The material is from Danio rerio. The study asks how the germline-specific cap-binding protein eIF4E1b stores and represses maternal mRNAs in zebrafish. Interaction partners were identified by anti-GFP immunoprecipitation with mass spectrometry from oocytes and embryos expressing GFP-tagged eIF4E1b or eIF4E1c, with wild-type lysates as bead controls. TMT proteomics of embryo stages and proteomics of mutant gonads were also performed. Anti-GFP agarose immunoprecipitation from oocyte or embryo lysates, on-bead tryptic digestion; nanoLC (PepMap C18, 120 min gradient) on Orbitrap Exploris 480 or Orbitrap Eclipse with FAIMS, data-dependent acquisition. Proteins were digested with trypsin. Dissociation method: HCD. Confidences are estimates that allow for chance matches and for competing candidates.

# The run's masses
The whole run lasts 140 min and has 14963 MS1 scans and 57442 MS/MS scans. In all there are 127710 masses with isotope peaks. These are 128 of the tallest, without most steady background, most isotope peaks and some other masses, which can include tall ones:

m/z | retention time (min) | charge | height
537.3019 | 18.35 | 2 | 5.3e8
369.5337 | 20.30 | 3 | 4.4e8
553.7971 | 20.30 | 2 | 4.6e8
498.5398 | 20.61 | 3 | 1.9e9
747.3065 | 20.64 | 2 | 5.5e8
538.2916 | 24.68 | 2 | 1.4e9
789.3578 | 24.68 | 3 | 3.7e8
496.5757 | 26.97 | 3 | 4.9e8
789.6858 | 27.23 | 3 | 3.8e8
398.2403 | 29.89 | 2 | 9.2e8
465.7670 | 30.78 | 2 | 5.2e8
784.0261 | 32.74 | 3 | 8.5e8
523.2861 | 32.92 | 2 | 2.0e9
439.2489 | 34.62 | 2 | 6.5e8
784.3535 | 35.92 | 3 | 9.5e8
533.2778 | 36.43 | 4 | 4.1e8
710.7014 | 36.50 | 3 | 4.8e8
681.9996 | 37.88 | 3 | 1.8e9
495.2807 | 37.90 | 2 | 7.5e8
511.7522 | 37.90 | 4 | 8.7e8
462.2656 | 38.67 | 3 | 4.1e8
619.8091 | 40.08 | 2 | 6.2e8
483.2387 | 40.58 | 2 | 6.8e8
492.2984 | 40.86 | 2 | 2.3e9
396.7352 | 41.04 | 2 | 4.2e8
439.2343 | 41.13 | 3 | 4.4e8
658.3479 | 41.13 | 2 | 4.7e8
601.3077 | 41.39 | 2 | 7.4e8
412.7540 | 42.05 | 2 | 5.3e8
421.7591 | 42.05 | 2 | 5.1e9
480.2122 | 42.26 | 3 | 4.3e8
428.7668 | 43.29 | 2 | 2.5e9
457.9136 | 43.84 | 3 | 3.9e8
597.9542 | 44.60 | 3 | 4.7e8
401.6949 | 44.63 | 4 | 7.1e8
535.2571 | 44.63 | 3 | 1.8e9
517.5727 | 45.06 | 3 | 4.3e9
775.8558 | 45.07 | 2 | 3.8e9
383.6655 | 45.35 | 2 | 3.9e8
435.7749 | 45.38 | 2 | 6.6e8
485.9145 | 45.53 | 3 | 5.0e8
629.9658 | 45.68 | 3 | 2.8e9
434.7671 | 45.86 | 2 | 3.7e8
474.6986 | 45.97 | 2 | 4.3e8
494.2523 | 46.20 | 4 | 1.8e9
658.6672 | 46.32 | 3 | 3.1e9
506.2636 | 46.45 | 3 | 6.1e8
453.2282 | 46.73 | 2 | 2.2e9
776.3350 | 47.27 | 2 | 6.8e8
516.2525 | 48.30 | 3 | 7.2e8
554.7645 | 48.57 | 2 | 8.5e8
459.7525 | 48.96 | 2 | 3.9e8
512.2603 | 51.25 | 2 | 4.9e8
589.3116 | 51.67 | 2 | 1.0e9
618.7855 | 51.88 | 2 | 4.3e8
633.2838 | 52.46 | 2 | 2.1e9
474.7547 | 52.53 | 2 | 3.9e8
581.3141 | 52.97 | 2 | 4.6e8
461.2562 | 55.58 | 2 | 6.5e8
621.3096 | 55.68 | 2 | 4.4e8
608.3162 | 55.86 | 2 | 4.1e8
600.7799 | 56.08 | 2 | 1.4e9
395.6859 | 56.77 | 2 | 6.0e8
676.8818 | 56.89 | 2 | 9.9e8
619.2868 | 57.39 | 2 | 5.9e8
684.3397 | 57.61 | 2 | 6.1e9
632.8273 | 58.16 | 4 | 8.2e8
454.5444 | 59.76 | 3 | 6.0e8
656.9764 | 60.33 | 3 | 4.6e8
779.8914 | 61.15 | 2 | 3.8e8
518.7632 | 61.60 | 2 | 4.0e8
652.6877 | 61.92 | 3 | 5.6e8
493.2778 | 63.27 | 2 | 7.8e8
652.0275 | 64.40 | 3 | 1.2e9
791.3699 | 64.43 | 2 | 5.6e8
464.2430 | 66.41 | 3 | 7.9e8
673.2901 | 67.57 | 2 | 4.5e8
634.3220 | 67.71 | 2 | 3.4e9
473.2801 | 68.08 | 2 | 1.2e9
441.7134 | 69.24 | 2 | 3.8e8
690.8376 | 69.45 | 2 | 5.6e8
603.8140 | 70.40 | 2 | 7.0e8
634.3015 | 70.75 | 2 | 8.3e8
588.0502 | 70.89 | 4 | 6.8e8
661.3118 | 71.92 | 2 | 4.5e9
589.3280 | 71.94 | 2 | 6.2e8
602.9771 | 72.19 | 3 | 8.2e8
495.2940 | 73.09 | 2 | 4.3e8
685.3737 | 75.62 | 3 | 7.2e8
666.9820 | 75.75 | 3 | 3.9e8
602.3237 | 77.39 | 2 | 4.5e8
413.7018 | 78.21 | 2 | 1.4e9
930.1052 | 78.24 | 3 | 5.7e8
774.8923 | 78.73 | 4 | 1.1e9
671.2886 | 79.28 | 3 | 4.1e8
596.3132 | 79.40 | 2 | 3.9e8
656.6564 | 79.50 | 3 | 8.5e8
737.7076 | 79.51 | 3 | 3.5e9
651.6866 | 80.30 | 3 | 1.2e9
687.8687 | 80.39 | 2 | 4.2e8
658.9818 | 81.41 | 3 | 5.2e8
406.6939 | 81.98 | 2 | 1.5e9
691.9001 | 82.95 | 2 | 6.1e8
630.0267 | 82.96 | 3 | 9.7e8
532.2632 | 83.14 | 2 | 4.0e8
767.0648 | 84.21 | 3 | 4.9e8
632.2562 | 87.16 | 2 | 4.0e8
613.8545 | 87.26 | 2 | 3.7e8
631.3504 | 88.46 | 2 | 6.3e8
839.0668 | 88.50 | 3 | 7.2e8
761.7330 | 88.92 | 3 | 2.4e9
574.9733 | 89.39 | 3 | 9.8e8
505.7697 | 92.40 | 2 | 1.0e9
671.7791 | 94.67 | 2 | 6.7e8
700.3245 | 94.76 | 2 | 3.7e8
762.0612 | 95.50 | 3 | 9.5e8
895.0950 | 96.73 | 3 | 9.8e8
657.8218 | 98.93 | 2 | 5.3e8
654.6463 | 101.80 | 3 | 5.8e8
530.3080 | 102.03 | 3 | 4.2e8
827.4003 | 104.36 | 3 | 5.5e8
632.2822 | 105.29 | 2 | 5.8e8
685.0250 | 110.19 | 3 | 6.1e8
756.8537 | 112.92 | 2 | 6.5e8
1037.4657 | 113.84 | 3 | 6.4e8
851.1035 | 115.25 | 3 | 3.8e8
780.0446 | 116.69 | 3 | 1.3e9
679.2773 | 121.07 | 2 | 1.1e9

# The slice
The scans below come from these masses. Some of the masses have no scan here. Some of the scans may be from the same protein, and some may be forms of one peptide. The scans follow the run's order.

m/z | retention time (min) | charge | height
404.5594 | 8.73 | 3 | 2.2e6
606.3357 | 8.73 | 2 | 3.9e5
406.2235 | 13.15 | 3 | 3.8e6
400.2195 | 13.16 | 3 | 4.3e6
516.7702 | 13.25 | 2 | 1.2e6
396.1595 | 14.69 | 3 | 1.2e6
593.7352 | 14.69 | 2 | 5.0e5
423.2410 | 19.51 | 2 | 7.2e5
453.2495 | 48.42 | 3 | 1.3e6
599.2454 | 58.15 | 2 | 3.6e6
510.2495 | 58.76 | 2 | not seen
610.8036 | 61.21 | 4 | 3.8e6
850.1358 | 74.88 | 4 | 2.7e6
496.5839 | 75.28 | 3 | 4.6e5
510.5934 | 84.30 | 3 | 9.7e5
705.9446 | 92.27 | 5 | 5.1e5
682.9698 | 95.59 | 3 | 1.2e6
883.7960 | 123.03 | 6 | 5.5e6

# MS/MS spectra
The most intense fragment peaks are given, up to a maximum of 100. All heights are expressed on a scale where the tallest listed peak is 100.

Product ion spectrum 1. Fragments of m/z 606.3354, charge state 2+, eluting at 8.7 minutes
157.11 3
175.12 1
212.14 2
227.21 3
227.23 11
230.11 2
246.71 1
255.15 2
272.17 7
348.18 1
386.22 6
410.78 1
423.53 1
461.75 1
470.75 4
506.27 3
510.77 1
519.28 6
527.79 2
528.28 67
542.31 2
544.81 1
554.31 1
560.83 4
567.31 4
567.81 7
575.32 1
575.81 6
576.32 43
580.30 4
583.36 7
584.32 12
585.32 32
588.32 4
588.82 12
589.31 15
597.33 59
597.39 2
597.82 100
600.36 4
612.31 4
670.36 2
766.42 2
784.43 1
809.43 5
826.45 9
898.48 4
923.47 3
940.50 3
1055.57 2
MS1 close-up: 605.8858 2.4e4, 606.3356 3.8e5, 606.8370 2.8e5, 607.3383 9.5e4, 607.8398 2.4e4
Identified fragments: y(1) +R (175.12), y(2) +P (272.17), y(5) +TAR (600.36), y(7) +PE (826.45), y(9)²⁺ +TR (542.31), b(2) +QT (230.11), b(3) +R (386.22), b(5) +PE (612.31), b(8) +TAR (940.50), b(8)²⁺ (470.75), b(9)²⁺ +P (519.28), y(1)-H2O (157.11), y(2)-NH3 (255.15), y(7)-NH3 (809.43), b(6)-H2O²⁺ (348.18), b(8)-NH3 (923.47), b(8)-H2O²⁺ (461.75), b(9)-NH3²⁺ (510.77), precursor-H2O²⁺ (597.33), precursor-NH3²⁺ (597.82)
Best candidate: QTRPETARPR
Confidence: fairly high, 85%
Protein: Ribosomal protein S10 (rps10, Q7T1J9)

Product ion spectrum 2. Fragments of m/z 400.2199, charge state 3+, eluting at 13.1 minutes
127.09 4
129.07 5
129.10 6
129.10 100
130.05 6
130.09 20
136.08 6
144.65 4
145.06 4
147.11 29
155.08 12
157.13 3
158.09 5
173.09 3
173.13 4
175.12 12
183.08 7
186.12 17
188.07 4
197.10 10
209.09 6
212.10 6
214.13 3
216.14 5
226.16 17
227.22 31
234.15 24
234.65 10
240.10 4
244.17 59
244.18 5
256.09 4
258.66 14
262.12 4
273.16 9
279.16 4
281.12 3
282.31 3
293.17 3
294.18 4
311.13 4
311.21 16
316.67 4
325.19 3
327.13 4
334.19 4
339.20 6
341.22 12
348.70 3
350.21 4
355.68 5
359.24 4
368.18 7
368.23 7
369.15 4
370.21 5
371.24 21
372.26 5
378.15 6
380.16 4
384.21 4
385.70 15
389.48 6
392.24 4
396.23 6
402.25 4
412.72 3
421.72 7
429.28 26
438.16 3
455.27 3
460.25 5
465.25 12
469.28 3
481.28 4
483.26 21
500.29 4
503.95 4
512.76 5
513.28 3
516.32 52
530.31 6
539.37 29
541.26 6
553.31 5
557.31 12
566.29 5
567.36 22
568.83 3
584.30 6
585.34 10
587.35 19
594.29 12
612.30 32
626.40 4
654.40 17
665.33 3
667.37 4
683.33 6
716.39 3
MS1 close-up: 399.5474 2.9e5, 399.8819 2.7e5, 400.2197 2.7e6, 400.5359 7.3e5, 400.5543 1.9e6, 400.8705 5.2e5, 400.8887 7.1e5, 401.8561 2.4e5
Identified fragments: y(1) +K (147.11), y(2) +P (244.17), y(3) +K (372.26), y(4) +G (429.28), y(5) +S (516.32), y(5)²⁺ (258.66), y(6) +A (587.35), y(6)²⁺ (294.18), y(7) +E (716.39), y(9)²⁺ +GS(-18.01) (421.72), b(6) (483.26), b(7) +E (612.30), b(8) +A (683.33), y(1)-H2O (129.10), y(1)-NH3 (130.09), y(2)-H2O (226.16), y(8)-H2O²⁺ (384.21), y(9)-H2O²⁺ (412.72), b(4)-H2O (339.20), b(5)-H2O (396.23), b(6)-H2O (465.25), b(7)-H2O (594.29), b(8)-H2O (665.33), a(2) (157.13), a(6) (455.27), a(7) (584.30), internal GS(-18.01)E (256.09), internal SGK (273.16), internal AGS(-18.01)E (327.13), internal SGKP (370.21)
Best candidate: ALTAGS(-18.01)EASGKPK
Confidence: medium, 70%
Other possibilities: ALT(-18.01)AGSEASGKPK, very low, 10%; ALTAGSE(-18.01)ASGKPK, very low, 5%
Protein: NADH dehydrogenase [ubiquinone] 1 alpha subcomplex subunit 7 (ndufa7, Q6DGM9)

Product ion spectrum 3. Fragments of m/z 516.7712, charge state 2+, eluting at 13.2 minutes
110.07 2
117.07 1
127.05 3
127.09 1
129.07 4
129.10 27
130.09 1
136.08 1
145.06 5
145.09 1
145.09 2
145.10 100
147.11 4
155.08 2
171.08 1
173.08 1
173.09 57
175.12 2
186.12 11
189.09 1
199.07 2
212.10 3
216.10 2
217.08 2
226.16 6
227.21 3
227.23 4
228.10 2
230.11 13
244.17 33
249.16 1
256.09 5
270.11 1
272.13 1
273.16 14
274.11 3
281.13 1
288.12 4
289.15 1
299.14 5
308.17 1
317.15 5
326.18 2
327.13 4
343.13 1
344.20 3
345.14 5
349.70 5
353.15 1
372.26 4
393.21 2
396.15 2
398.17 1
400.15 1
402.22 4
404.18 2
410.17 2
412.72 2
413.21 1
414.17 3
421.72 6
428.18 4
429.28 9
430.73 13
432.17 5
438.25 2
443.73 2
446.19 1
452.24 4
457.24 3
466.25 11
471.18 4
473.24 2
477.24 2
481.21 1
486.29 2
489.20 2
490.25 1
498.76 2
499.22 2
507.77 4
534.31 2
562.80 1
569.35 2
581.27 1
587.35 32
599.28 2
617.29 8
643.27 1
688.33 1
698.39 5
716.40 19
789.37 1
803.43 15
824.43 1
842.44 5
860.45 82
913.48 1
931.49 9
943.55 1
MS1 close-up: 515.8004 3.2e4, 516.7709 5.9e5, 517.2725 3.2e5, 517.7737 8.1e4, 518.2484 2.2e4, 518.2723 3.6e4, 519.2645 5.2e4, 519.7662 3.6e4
Identified fragments: y(1) +K (147.11), y(2) +P (244.17), y(3) +K (372.26), y(4) +G (429.28), y(6) +AS (587.35), y(7) +E (716.40), y(8) +S (803.43), y(8)²⁺ (402.22), y(9) +G (860.45), y(9)²⁺ (430.73), y(10) +A (931.49), y(10)²⁺ (466.25), b(2) +TA (173.09), b(3) +G (230.11), b(4) +S (317.15), b(5) +E (446.19), b(9) (789.37), y(1)-H2O (129.10), y(1)-NH3 (130.09), y(2)-H2O (226.16), y(6)-H2O (569.35), y(7)-H2O (698.39), y(7)-H2O²⁺ (349.70), y(8)-H2O²⁺ (393.21), y(9)-H2O (842.44), y(9)-H2O²⁺ (421.72), y(10)-H2O (913.48), y(10)-H2O²⁺ (457.24), b(2)-H2O (155.08), b(3)-H2O (212.10), b(4)-H2O (299.14), b(5)-H2O (428.18), b(6)-H2O (499.22), b(8)-H2O (643.27), a(2) (145.10), a(4) (289.15), internal GS-CO (117.07), internal GS-H2O (127.05), internal AG (129.07), internal GS (145.06), internal GK (186.12), internal SE-CO (189.09), internal SE-H2O (199.07), internal AGS (216.10), internal SE (217.08), internal GSE-H2O (256.09), internal SEA-H2O (270.11), internal SGK (273.16), internal GSE (274.11), internal SEA (288.12), internal ASGK (344.20), internal AGSE (345.14)
Best candidate: TAGSEASGKPK
Confidence: high, 99%
Protein: NADH dehydrogenase [ubiquinone] 1 alpha subcomplex subunit 7 (ndufa7, Q6DGM9)

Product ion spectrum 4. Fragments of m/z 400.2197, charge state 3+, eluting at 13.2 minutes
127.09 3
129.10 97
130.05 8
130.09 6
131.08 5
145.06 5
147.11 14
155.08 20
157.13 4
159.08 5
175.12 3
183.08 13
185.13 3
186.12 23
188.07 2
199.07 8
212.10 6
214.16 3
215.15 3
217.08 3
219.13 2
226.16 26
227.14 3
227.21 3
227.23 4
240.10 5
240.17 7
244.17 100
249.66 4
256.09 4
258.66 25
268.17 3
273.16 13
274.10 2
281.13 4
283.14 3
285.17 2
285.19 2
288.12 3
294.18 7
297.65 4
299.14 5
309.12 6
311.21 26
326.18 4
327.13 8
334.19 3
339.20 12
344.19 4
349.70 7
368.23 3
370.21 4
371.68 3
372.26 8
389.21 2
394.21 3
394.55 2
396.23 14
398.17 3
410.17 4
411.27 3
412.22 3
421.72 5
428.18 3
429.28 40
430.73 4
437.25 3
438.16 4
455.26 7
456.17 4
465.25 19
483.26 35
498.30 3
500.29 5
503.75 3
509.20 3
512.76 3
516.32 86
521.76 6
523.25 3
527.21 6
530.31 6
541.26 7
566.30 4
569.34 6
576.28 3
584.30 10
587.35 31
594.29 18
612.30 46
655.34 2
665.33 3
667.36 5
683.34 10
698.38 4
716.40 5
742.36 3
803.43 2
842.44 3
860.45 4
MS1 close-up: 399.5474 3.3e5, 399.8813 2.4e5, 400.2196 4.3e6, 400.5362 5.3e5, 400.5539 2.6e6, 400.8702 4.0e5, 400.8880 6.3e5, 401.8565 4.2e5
Relative to scan 3, this peptide measures about 166.11 Da heavier. Recurring here: scan 3's y(2), y(3), y(4), y(6), y(7), y(8), y(9) and y(9)²⁺. Moved by the same mass: scan 3's b(2) to 339.20 (b(4) here), b(3) to 396.23 (b(5) here), b(4) to 483.26 (b(6) here), b(5) to 612.30 (b(7) here).
Identified fragments: y(1) +K (147.11), y(2) +P (244.17), y(3) +K (372.26), y(4) +G (429.28), y(4)²⁺ (215.15), y(5) +S (516.32), y(5)²⁺ (258.66), y(6) +A (587.35), y(6)²⁺ (294.18), y(7) +E (716.40), y(8) +S (803.43), y(9) +G (860.45), y(9)²⁺ (430.73), b(2) +AL (185.13), b(3) +T(-18.01) (268.17), b(4) +A (339.20), b(5) +G (396.23), b(6) +S (483.26), b(7) +E (612.30), b(8) +A (683.34), y(1)-H2O (129.10), y(1)-NH3 (130.09), y(2)-H2O (226.16), y(2)-NH3 (227.14), y(4)-H2O (411.27), y(5)-H2O (498.30), y(5)-H2O²⁺ (249.66), y(6)-H2O (569.34), y(6)-H2O²⁺ (285.17), y(7)-H2O (698.38), y(7)-H2O²⁺ (349.70), y(9)-H2O (842.44), y(9)-H2O²⁺ (421.72), b(6)-H2O (465.25), b(7)-H2O (594.29), b(8)-H2O (665.33), a(2) (157.13), a(3) (240.17), a(4) (311.21), a(5) (368.23), a(6) (455.26), a(7) (584.30), a(8) (655.34), internal T(-18.01)A-CO (127.09), internal AS-CO (131.08), internal GS (145.06), internal T(-18.01)A (155.08), internal AS (159.08), internal GK (186.12), internal SE-H2O (199.07), internal T(-18.01)AG (212.10), internal SE (217.08), internal GSE-H2O (256.09), internal SGK (273.16), internal GSE (274.10), internal SEA (288.12), internal T(-18.01)AGS (299.14), internal ASGK (344.19), internal SGKP (370.21)
Best candidate: ALT(-18.01)AGSEASGKPK
Confidence: fairly high, 85%
Protein: NADH dehydrogenase [ubiquinone] 1 alpha subcomplex subunit 7 (ndufa7, Q6DGM9)

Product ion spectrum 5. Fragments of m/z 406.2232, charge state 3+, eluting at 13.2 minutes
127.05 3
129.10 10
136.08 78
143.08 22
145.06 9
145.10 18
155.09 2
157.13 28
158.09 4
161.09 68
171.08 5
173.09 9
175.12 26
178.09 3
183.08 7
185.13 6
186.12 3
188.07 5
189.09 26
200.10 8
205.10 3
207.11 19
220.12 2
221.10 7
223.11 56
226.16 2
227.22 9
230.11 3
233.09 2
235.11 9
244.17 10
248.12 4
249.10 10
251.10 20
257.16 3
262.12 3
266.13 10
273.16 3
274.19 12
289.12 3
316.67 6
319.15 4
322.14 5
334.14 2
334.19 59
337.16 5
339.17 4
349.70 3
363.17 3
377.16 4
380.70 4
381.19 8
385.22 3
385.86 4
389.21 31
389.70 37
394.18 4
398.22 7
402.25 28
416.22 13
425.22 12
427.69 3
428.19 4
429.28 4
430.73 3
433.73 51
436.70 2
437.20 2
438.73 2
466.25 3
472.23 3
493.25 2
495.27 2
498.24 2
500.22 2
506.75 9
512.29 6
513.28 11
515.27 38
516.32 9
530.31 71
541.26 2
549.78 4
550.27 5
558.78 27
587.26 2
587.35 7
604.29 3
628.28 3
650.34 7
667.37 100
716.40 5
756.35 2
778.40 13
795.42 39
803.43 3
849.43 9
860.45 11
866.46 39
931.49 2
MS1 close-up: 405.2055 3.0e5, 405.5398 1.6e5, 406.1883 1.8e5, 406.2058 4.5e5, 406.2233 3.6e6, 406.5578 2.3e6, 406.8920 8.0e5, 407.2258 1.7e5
Compared with scan 4, this peptide measures about 18.01 Da heavier. The peaks in common include that scan's y(2), y(4), y(5), y(6), y(7), y(8), y(9) and y(9)²⁺.
Identified fragments: y(2) +PK (244.17), y(4) +GK (429.28), y(5) +S (516.32), y(6) +A (587.35), y(7) +E (716.40), y(8) +S (803.43), y(9) +G (860.45), y(9)²⁺ (430.73), y(10) +A (931.49), y(10)²⁺ (466.25), b(2) +AL (185.13), y(1)-H2O (129.10), y(2)-H2O (226.16), y(7)-H2O²⁺ (349.70), a(2) (157.13)
Best candidate: ALTAGSEASGKPK
Confidence: fairly high, 90%
Protein: NADH dehydrogenase [ubiquinone] 1 alpha subcomplex subunit 7 (ndufa7, Q6DGM9)
Probably mixed in: TSYAQHQQVR/3 at m/z 406.54, with y(1) (175.12), b(2) (189.09), y(2) (274.19), y(3) (402.25), y(4) (530.31), y(5) (667.37), y(6) (795.42), y(7) (866.46)

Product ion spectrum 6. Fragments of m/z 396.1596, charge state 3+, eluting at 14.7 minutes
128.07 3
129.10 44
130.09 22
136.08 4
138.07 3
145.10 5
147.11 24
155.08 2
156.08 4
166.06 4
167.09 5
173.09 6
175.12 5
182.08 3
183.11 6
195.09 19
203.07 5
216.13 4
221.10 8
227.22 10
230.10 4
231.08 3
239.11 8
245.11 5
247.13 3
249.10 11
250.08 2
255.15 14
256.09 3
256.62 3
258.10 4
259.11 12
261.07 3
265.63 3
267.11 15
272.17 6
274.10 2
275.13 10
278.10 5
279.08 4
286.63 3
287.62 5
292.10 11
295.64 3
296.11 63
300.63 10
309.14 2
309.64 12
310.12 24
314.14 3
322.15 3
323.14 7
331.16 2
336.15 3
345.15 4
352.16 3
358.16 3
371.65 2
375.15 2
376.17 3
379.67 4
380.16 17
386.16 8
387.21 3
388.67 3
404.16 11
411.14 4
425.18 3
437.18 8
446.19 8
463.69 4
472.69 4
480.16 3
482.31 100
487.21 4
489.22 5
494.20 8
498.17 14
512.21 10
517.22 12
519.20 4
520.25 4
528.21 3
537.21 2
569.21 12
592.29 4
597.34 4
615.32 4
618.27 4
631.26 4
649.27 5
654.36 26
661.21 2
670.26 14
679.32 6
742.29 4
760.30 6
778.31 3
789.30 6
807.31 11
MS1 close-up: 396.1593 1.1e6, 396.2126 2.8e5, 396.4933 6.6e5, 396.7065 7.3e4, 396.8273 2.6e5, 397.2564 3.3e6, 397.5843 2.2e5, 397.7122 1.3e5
Identified fragments: y(1) +K (147.11), y(2) +C[+45.9877] (296.11), y(3) +D (411.14), y(4) +S (498.17), y(5) +A (569.21), y(6) +T (670.26), y(7) +H (807.31), y(7)²⁺ (404.16), y(8)²⁺ +H (472.69), y(9)²⁺ +E (537.21), b(3) +[+42.0106]-AEH (380.16), b(4) +H (517.22), b(4)²⁺ (259.11), b(5) +T (618.27), b(5)²⁺ (309.64), b(6)²⁺ +A (345.15), b(7)²⁺ +S (388.67), b(8)²⁺ +D (446.19), y(1)-H2O (129.10), y(1)-NH3 (130.09), y(2)-H2O (278.10), y(2)-NH3 (279.08), y(4)-H2O (480.16), y(7)-H2O (789.30), y(8)-H2O²⁺ (463.69), y(9)-H2O²⁺ (528.21), b(5)-H2O²⁺ (300.63), b(6)-H2O²⁺ (336.15), b(7)-H2O²⁺ (379.67), b(8)-H2O²⁺ (437.18), a(3) (352.16), a(4) (489.22), internal ASD-H2O (256.09), internal ASD (274.10), internal HHT-H2O (358.16), internal TASD (375.15), internal HHT (376.17)
Best candidate: [+42.0106]-AEHHTASDC[+45.9877]K
Confidence: fairly high, 90%
Protein: Dolichyl-diphosphooligosaccharide--protein glycosyltransferase subunit STT3B (stt3b, E7EZE2)
Probably mixed in: HGDPIPR/2 at m/z 396.21, with y(1) (175.12), b(2) (195.09), y(2) (272.17), b(3) (310.12), y(4) (482.31), b(5) (520.25), y(5) (597.34), y(6) (654.36)

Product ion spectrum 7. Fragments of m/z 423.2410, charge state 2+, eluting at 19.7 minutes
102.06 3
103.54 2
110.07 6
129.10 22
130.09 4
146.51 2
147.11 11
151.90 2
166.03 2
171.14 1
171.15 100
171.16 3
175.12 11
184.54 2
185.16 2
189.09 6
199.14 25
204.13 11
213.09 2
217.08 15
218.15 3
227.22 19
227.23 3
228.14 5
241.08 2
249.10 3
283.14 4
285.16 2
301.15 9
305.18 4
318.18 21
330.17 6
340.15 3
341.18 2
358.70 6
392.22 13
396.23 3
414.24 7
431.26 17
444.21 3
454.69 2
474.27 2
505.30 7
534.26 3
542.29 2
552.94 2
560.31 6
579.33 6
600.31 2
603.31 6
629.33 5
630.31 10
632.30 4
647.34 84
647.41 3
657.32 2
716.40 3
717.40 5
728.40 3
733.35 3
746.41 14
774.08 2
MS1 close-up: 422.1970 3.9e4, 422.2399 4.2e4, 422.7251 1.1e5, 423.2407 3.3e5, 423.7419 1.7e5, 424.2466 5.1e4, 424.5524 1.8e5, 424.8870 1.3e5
Identified fragments: y(1) +K (147.11), y(2) +G (204.13), y(3) +N (318.18), y(4) +L (431.26), y(5) +E (560.31), y(6) +S (647.34), y(7) +V (746.41), b(2) +VV (199.14), y(1)-H2O (129.10), y(1)-NH3 (130.09), y(3)-NH3 (301.15), y(6)-H2O (629.33), y(6)-NH3 (630.31), y(7)-H2O (728.40), a(2) (171.15), precursor-H2O²⁺ (414.24), internal SE-CO (189.09), internal SE (217.08), internal LN (228.14), internal LNG (285.16), internal SEL (330.17), internal SELN (444.21), imm E (102.06)
Best candidate: VVSELNGK
Confidence: high, 99%
Protein: Large ribosomal subunit protein P2 (rplp2a, Q6PBJ9)

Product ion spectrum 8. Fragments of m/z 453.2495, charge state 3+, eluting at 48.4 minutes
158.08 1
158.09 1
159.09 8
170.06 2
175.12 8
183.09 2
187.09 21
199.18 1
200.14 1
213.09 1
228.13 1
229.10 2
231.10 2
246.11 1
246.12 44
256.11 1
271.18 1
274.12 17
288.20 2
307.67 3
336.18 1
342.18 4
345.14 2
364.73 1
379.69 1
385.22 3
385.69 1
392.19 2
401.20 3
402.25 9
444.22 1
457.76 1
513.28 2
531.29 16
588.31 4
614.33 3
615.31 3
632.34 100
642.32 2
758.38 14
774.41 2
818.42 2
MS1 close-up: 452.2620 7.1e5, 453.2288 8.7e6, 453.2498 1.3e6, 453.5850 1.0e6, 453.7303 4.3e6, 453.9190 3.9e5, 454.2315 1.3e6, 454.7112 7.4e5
Identified fragments: y(1) +R (175.12), y(2) +L (288.20), y(3) +N (402.25), y(4) +E (531.29), y(1)-NH3 (158.09), y(2)-NH3 (271.18), y(3)-NH3 (385.22), y(4)-H2O (513.28)
Best candidate: KILEEVDENLR
Confidence: fairly high, 90%

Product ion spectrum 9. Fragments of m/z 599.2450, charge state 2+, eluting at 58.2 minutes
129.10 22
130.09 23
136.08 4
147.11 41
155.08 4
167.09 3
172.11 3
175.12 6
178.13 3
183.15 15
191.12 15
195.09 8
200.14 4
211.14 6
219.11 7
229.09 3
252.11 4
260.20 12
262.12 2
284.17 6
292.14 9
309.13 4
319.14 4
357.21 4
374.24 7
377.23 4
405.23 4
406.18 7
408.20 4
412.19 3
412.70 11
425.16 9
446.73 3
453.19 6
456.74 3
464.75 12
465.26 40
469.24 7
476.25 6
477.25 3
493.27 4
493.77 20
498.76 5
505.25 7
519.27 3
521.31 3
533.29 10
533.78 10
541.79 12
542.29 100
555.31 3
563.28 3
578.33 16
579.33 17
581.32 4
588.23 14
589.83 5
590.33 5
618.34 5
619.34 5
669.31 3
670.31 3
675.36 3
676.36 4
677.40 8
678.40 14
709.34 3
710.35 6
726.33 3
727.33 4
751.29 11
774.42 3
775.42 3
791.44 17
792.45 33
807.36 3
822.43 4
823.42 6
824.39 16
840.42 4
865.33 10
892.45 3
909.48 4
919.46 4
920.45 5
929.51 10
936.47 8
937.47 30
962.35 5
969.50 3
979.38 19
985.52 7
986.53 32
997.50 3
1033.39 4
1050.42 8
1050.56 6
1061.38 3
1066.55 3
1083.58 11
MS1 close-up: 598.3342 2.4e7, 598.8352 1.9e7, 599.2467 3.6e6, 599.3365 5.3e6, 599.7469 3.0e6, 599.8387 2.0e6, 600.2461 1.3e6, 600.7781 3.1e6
Identified fragments: y(1) +R (175.12), y(3) +C[+45.9877]T (425.16), y(4) +Y (588.23), y(5) +Y (751.29), y(6) +N (865.33), y(7) +N (979.38), y(8) +A (1050.42), b(2) +FA (219.11), y(7)-NH3 (962.35), y(8)-NH3 (1033.39), a(2) (191.12), imm Y (136.08)
Best candidate: FANNYYC[+45.9877]TR
Confidence: fairly high, 90%
Protein: NADH dehydrogenase [ubiquinone] 1 alpha subcomplex subunit 7 (ndufa7, Q6DGM9)

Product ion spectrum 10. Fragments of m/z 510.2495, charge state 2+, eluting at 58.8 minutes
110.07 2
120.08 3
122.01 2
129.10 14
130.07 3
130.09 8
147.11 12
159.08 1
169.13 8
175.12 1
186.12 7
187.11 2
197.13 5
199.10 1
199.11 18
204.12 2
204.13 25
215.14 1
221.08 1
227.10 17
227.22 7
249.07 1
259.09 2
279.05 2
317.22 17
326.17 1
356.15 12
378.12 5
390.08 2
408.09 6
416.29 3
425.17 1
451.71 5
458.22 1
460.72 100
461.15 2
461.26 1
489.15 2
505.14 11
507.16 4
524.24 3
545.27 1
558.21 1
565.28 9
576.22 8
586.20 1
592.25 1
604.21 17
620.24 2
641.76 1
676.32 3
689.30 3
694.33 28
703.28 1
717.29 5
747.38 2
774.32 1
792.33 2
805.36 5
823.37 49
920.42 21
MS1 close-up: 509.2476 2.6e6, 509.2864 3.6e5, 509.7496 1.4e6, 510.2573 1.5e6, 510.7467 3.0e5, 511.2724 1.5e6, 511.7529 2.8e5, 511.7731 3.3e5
Identified fragments: y(1) +K (147.11), y(2) +G (204.13), y(3) +L (317.22), y(4) +V (416.29), y(5) +C[+45.9877] (565.28), y(6) +E (694.33), y(7) +E (823.37), y(8) +P (920.42), y(8)²⁺ (460.72), b(2) +VP (197.13), b(3) +E (326.17), b(5) +EC[+45.9877] (604.21), b(6) +V (703.28), y(1)-H2O (129.10), y(1)-NH3 (130.09), y(2)-H2O (186.12), y(2)-NH3 (187.11), y(6)-H2O (676.32), y(7)-H2O (805.36), y(8)-H2O²⁺ (451.71), b(5)-H2O (586.20), a(2) (169.13), a(5) (576.22), internal PE-CO (199.11), internal C[+45.9877]V-CO (221.08), internal PE (227.10), internal C[+45.9877]V (249.07), internal EE (259.09), internal EC[+45.9877] (279.05), internal PEE (356.15), internal EC[+45.9877]V (378.12), internal EEC[+45.9877]-H2O (390.08), internal EEC[+45.9877] (408.09), internal PEEC[+45.9877] (505.14), internal EEC[+45.9877]V (507.16), internal PEEC[+45.9877]VL (717.29)
Best candidate: VPEEC[+45.9877]VLGK
Confidence: fairly high, 90%
Protein: Short/branched chain specific acyl-CoA dehydrogenase, mitochondrial (acadsb, F1QFQ7)

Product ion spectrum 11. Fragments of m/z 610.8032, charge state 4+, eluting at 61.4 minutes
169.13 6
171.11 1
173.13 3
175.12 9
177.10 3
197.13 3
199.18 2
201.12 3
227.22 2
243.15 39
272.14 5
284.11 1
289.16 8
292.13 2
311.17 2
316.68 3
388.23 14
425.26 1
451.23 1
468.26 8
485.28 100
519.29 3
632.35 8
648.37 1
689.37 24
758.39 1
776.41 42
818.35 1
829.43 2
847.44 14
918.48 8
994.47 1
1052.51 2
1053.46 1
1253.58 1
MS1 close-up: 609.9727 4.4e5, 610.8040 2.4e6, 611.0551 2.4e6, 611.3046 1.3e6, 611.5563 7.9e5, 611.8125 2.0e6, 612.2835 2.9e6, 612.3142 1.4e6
Identified fragments: none
Best candidate: no peptide assigned

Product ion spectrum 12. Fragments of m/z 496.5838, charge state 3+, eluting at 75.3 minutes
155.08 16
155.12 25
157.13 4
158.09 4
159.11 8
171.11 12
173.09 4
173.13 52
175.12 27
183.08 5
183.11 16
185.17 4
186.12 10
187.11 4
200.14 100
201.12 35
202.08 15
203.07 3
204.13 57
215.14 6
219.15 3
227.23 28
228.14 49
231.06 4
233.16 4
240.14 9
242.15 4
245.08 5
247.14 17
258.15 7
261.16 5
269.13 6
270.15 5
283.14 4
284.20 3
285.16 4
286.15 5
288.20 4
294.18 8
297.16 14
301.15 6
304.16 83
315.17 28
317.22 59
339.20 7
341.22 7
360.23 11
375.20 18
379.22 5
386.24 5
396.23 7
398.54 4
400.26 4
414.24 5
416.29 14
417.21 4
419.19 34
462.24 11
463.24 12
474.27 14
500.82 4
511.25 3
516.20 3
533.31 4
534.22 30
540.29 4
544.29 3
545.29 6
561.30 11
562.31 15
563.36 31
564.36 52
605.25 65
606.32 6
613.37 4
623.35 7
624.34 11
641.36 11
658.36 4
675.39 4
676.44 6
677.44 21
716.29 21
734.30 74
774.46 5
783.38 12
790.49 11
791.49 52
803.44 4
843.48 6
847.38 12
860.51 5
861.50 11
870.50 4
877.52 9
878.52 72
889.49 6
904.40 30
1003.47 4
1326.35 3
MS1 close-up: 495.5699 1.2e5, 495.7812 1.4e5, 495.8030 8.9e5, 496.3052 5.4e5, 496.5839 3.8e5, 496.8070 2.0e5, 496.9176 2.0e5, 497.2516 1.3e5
Identified fragments: y(1) +R (175.12), y(2) +E (304.16), y(3) +D (419.19), y(4) +D (534.22), y(5) +A (605.25), y(6) +E (734.30), y(7) +I (847.38), y(8) +G (904.40), y(9) +V (1003.47), b(2) +NI (228.14), b(3) +L (341.22), b(7) (641.36), y(1)-NH3 (158.09), y(2)-H2O (286.15), y(4)-H2O (516.20), y(6)-H2O (716.29), b(7)-H2O (623.35), b(7)-NH3 (624.34), a(2) (200.14), a(7) (613.37), internal LGS-H2O (240.14), internal LGS (258.15), internal ILG (284.20), internal GSVG (301.15)
Best candidate: NILGSVGIEADDER
Confidence: high, 99%
Protein: Large ribosomal subunit protein P2 (rplp2a, Q6PBJ9)
Probably mixed in: LSNIFVIGK/2 at m/z 495.80, with b(2) (201.12), y(2) (204.13), b(3) (315.17), y(3) (317.22), y(4) (416.29), y(5) (563.36), y(6) (676.44), y(7) (790.49), y(8) (877.52)

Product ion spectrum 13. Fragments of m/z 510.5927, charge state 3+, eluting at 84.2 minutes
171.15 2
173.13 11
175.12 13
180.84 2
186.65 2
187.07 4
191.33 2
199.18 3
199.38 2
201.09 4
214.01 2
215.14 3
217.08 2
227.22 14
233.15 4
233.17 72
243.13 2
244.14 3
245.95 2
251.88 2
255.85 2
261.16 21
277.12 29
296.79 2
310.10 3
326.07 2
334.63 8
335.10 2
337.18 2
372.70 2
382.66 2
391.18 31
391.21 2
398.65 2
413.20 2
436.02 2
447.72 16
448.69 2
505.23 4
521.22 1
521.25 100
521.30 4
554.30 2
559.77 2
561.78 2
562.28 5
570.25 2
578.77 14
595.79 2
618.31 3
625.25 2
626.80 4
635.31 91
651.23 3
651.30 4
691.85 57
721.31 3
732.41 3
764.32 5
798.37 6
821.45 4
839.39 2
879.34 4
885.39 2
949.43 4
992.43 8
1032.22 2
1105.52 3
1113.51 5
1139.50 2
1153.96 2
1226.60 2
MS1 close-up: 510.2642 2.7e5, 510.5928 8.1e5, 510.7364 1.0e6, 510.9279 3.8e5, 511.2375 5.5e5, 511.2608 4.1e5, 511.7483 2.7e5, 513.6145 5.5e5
Identified fragments: none
Best candidate: no confident match

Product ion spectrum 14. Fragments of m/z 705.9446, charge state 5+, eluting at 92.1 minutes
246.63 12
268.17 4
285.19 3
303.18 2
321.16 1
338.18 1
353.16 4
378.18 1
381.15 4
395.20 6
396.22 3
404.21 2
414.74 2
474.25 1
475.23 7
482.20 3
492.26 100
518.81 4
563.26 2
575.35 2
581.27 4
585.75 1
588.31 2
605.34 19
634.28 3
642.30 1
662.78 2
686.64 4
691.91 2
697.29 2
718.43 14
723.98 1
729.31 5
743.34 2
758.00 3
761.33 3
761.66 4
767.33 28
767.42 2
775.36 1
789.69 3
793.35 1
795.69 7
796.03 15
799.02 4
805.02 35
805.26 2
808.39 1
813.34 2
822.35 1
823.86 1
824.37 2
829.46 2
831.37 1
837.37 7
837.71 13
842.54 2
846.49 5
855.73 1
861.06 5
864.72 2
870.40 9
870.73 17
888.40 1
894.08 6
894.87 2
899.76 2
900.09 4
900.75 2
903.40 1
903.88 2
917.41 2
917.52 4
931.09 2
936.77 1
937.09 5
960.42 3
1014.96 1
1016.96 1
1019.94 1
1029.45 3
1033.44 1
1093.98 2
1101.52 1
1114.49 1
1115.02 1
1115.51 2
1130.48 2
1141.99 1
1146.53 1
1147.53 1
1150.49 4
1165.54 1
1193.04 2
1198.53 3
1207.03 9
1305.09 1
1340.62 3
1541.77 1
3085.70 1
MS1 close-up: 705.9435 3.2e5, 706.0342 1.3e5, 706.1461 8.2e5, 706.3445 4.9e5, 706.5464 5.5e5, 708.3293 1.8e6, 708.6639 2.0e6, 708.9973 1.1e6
Identified fragments: y(2) +YR (338.18), y(3) +G (395.20), y(4) +P (492.26), y(4)²⁺ (246.63), y(5) +L (605.34), y(5)²⁺ (303.18), y(6) +L (718.43), y(7) +Q (846.49), y(8) +A (917.52), b(4) (381.15), b(5) +T (482.20), b(6) +V (581.27), b(8) +AD (767.33), b(11) +FSE (1130.48), b(12)²⁺ +H (634.28), b(13)²⁺ +G (662.78), b(16)²⁺ +SMT (822.35), b(17)²⁺ +Y (903.88), b(18)²⁺ +L (960.42), b(20)³⁺ +HE (729.31), b(21)²⁺ +N (1150.49), b(22)²⁺ +L (1207.03), b(22)³⁺ (805.02), b(23)³⁺ +P (837.37), b(24)²⁺ +V (1305.09), b(24)³⁺ (870.40), b(25)²⁺ +A (1340.62), b(25)³⁺ (894.08), b(26)³⁺ +Q (936.77), y(2)-NH3 (321.16), y(3)-NH3 (378.18), y(4)-H2O (474.25), y(4)-NH3 (475.23), y(5)-NH3 (588.31), y(7)-NH3 (829.46), b(6)-H2O (563.26), b(14)-H2O²⁺ (697.29), b(16)-H2O²⁺ (813.34), b(17)-H2O²⁺ (894.87), b(19)-H2O²⁺ (1019.94), b(21)-NH3²⁺ (1141.99), b(22)-NH3²⁺ (1198.53), a(4) (353.16), internal PVA (268.17), internal PVAQ (396.22), b(23)³⁺+i (837.71), b(24)³⁺+i (870.73)
Best candidate: GEGHTVADFSEHGSMTYLHENLPVAQLLPGYR
Confidence: high, 99%
Protein: Delta-1-pyrroline-5-carboxylate synthase (aldh18a1, A0A8M3B4R7)

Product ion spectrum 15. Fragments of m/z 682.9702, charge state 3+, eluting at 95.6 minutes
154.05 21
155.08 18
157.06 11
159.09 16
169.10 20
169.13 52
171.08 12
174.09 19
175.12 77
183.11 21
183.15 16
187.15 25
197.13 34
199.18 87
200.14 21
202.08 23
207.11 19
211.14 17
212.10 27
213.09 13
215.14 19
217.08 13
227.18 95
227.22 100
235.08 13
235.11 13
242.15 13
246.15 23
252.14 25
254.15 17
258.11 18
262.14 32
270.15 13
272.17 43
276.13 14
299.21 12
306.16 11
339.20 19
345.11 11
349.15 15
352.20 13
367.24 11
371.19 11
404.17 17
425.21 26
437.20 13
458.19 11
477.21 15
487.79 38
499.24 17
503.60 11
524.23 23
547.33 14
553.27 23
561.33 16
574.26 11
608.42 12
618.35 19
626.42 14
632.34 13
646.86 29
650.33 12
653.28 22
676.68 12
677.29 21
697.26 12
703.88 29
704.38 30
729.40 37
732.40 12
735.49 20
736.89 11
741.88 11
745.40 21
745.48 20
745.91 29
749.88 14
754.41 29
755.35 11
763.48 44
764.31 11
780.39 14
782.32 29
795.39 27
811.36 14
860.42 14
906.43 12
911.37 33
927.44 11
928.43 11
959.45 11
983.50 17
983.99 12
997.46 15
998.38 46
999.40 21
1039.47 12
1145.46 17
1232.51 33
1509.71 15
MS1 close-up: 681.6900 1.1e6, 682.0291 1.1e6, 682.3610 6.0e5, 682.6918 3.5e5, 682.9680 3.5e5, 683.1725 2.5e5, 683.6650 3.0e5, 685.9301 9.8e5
Identified fragments: y(1) +R (175.12), y(2) +M (306.16), y(3) +M (437.20), y(4) +S (524.23), y(5) +E (653.28), y(6) +E (782.32), y(7) +E (911.37), y(9) +FS (1145.46), y(10) +S (1232.51), b(2) +NS (202.08), b(3) +F (349.15), b(4) +Q (477.21), b(5) +P (574.26), y(6)-H2O (764.31), a(2) (174.09), precursor-NH3³⁺ (677.29)
Best candidate: NSFQPLQSFSEEESMMR
Confidence: high, 99%
Protein: Short/branched chain specific acyl-CoA dehydrogenase, mitochondrial (acadsb, F1QFQ7)

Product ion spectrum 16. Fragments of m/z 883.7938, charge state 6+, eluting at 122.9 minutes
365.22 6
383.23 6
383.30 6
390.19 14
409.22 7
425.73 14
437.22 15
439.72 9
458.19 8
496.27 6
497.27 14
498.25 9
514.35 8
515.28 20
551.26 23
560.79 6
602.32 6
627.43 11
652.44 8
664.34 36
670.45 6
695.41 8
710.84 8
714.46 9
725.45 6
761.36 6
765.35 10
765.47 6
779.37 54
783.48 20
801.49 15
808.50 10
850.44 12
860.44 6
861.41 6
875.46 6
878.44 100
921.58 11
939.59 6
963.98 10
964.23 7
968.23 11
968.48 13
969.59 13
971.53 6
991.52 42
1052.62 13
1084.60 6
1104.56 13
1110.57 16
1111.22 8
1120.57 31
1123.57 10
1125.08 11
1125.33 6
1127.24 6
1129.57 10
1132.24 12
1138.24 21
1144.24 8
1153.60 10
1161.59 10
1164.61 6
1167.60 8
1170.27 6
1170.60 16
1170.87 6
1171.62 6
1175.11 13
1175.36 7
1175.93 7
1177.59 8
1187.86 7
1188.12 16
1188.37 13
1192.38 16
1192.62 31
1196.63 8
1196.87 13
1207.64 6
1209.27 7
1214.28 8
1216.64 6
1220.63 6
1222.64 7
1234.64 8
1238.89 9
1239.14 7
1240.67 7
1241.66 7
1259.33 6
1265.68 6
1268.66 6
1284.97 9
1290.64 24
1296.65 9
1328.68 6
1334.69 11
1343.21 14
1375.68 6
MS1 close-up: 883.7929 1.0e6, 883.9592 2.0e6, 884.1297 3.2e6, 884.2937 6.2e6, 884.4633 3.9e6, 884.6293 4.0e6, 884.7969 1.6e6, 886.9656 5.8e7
Identified fragments: none
Best candidate: none found

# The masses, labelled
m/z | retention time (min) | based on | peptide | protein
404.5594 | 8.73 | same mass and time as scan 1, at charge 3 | QTRPETARPR | rps10
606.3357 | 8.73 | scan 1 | QTRPETARPR | rps10
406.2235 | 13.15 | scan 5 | ALTAGSEASGKPK | ndufa7
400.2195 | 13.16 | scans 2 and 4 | ALT(-18.01)AGSEASGKPK | ndufa7
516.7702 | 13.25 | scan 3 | TAGSEASGKPK | ndufa7
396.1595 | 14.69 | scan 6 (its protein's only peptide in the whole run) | [+42.0106]-AEHHTASDC[+45.9877]K | stt3b (rests on one peptide)
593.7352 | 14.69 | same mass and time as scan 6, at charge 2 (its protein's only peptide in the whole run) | [+42.0106]-AEHHTASDC[+45.9877]K | stt3b (rests on one peptide)
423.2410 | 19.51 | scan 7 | VVSELNGK | rplp2a
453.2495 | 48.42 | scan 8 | KILEEVDENLR | -
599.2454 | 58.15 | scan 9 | FANNYYC[+45.9877]TR | ndufa7
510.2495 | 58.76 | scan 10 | VPEEC[+45.9877]VLGK | acadsb
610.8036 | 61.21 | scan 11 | unknown | -
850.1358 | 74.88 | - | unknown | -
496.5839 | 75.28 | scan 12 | NILGSVGIEADDER | rplp2a
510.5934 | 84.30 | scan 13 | unknown | -
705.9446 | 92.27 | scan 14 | GEGHTVADFSEHGSMTYLHENLPVAQLLPGYR | aldh18a1
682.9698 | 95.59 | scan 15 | NSFQPLQSFSEEESMMR | acadsb
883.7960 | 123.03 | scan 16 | unknown | -

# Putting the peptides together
- Scans 2, 3, 4, 5 and 9: 3 peptides of NADH dehydrogenase [ubiquinone] 1 alpha subcomplex subunit 7 (ndufa7, Q6DGM9). These scans cover residues 49-57 and 75-87 of its 104 residues.
- Scans 7 and 12: 2 peptides of Large ribosomal subunit protein P2 (rplp2a, Q6PBJ9). These scans cover residues 25-38 and 42-49 of its 115 residues.
- Scans 10 and 15: 2 peptides of Short/branched chain specific acyl-CoA dehydrogenase, mitochondrial (acadsb, F1QFQ7). These scans cover residues 37-53 and 258-266 of its 422 residues.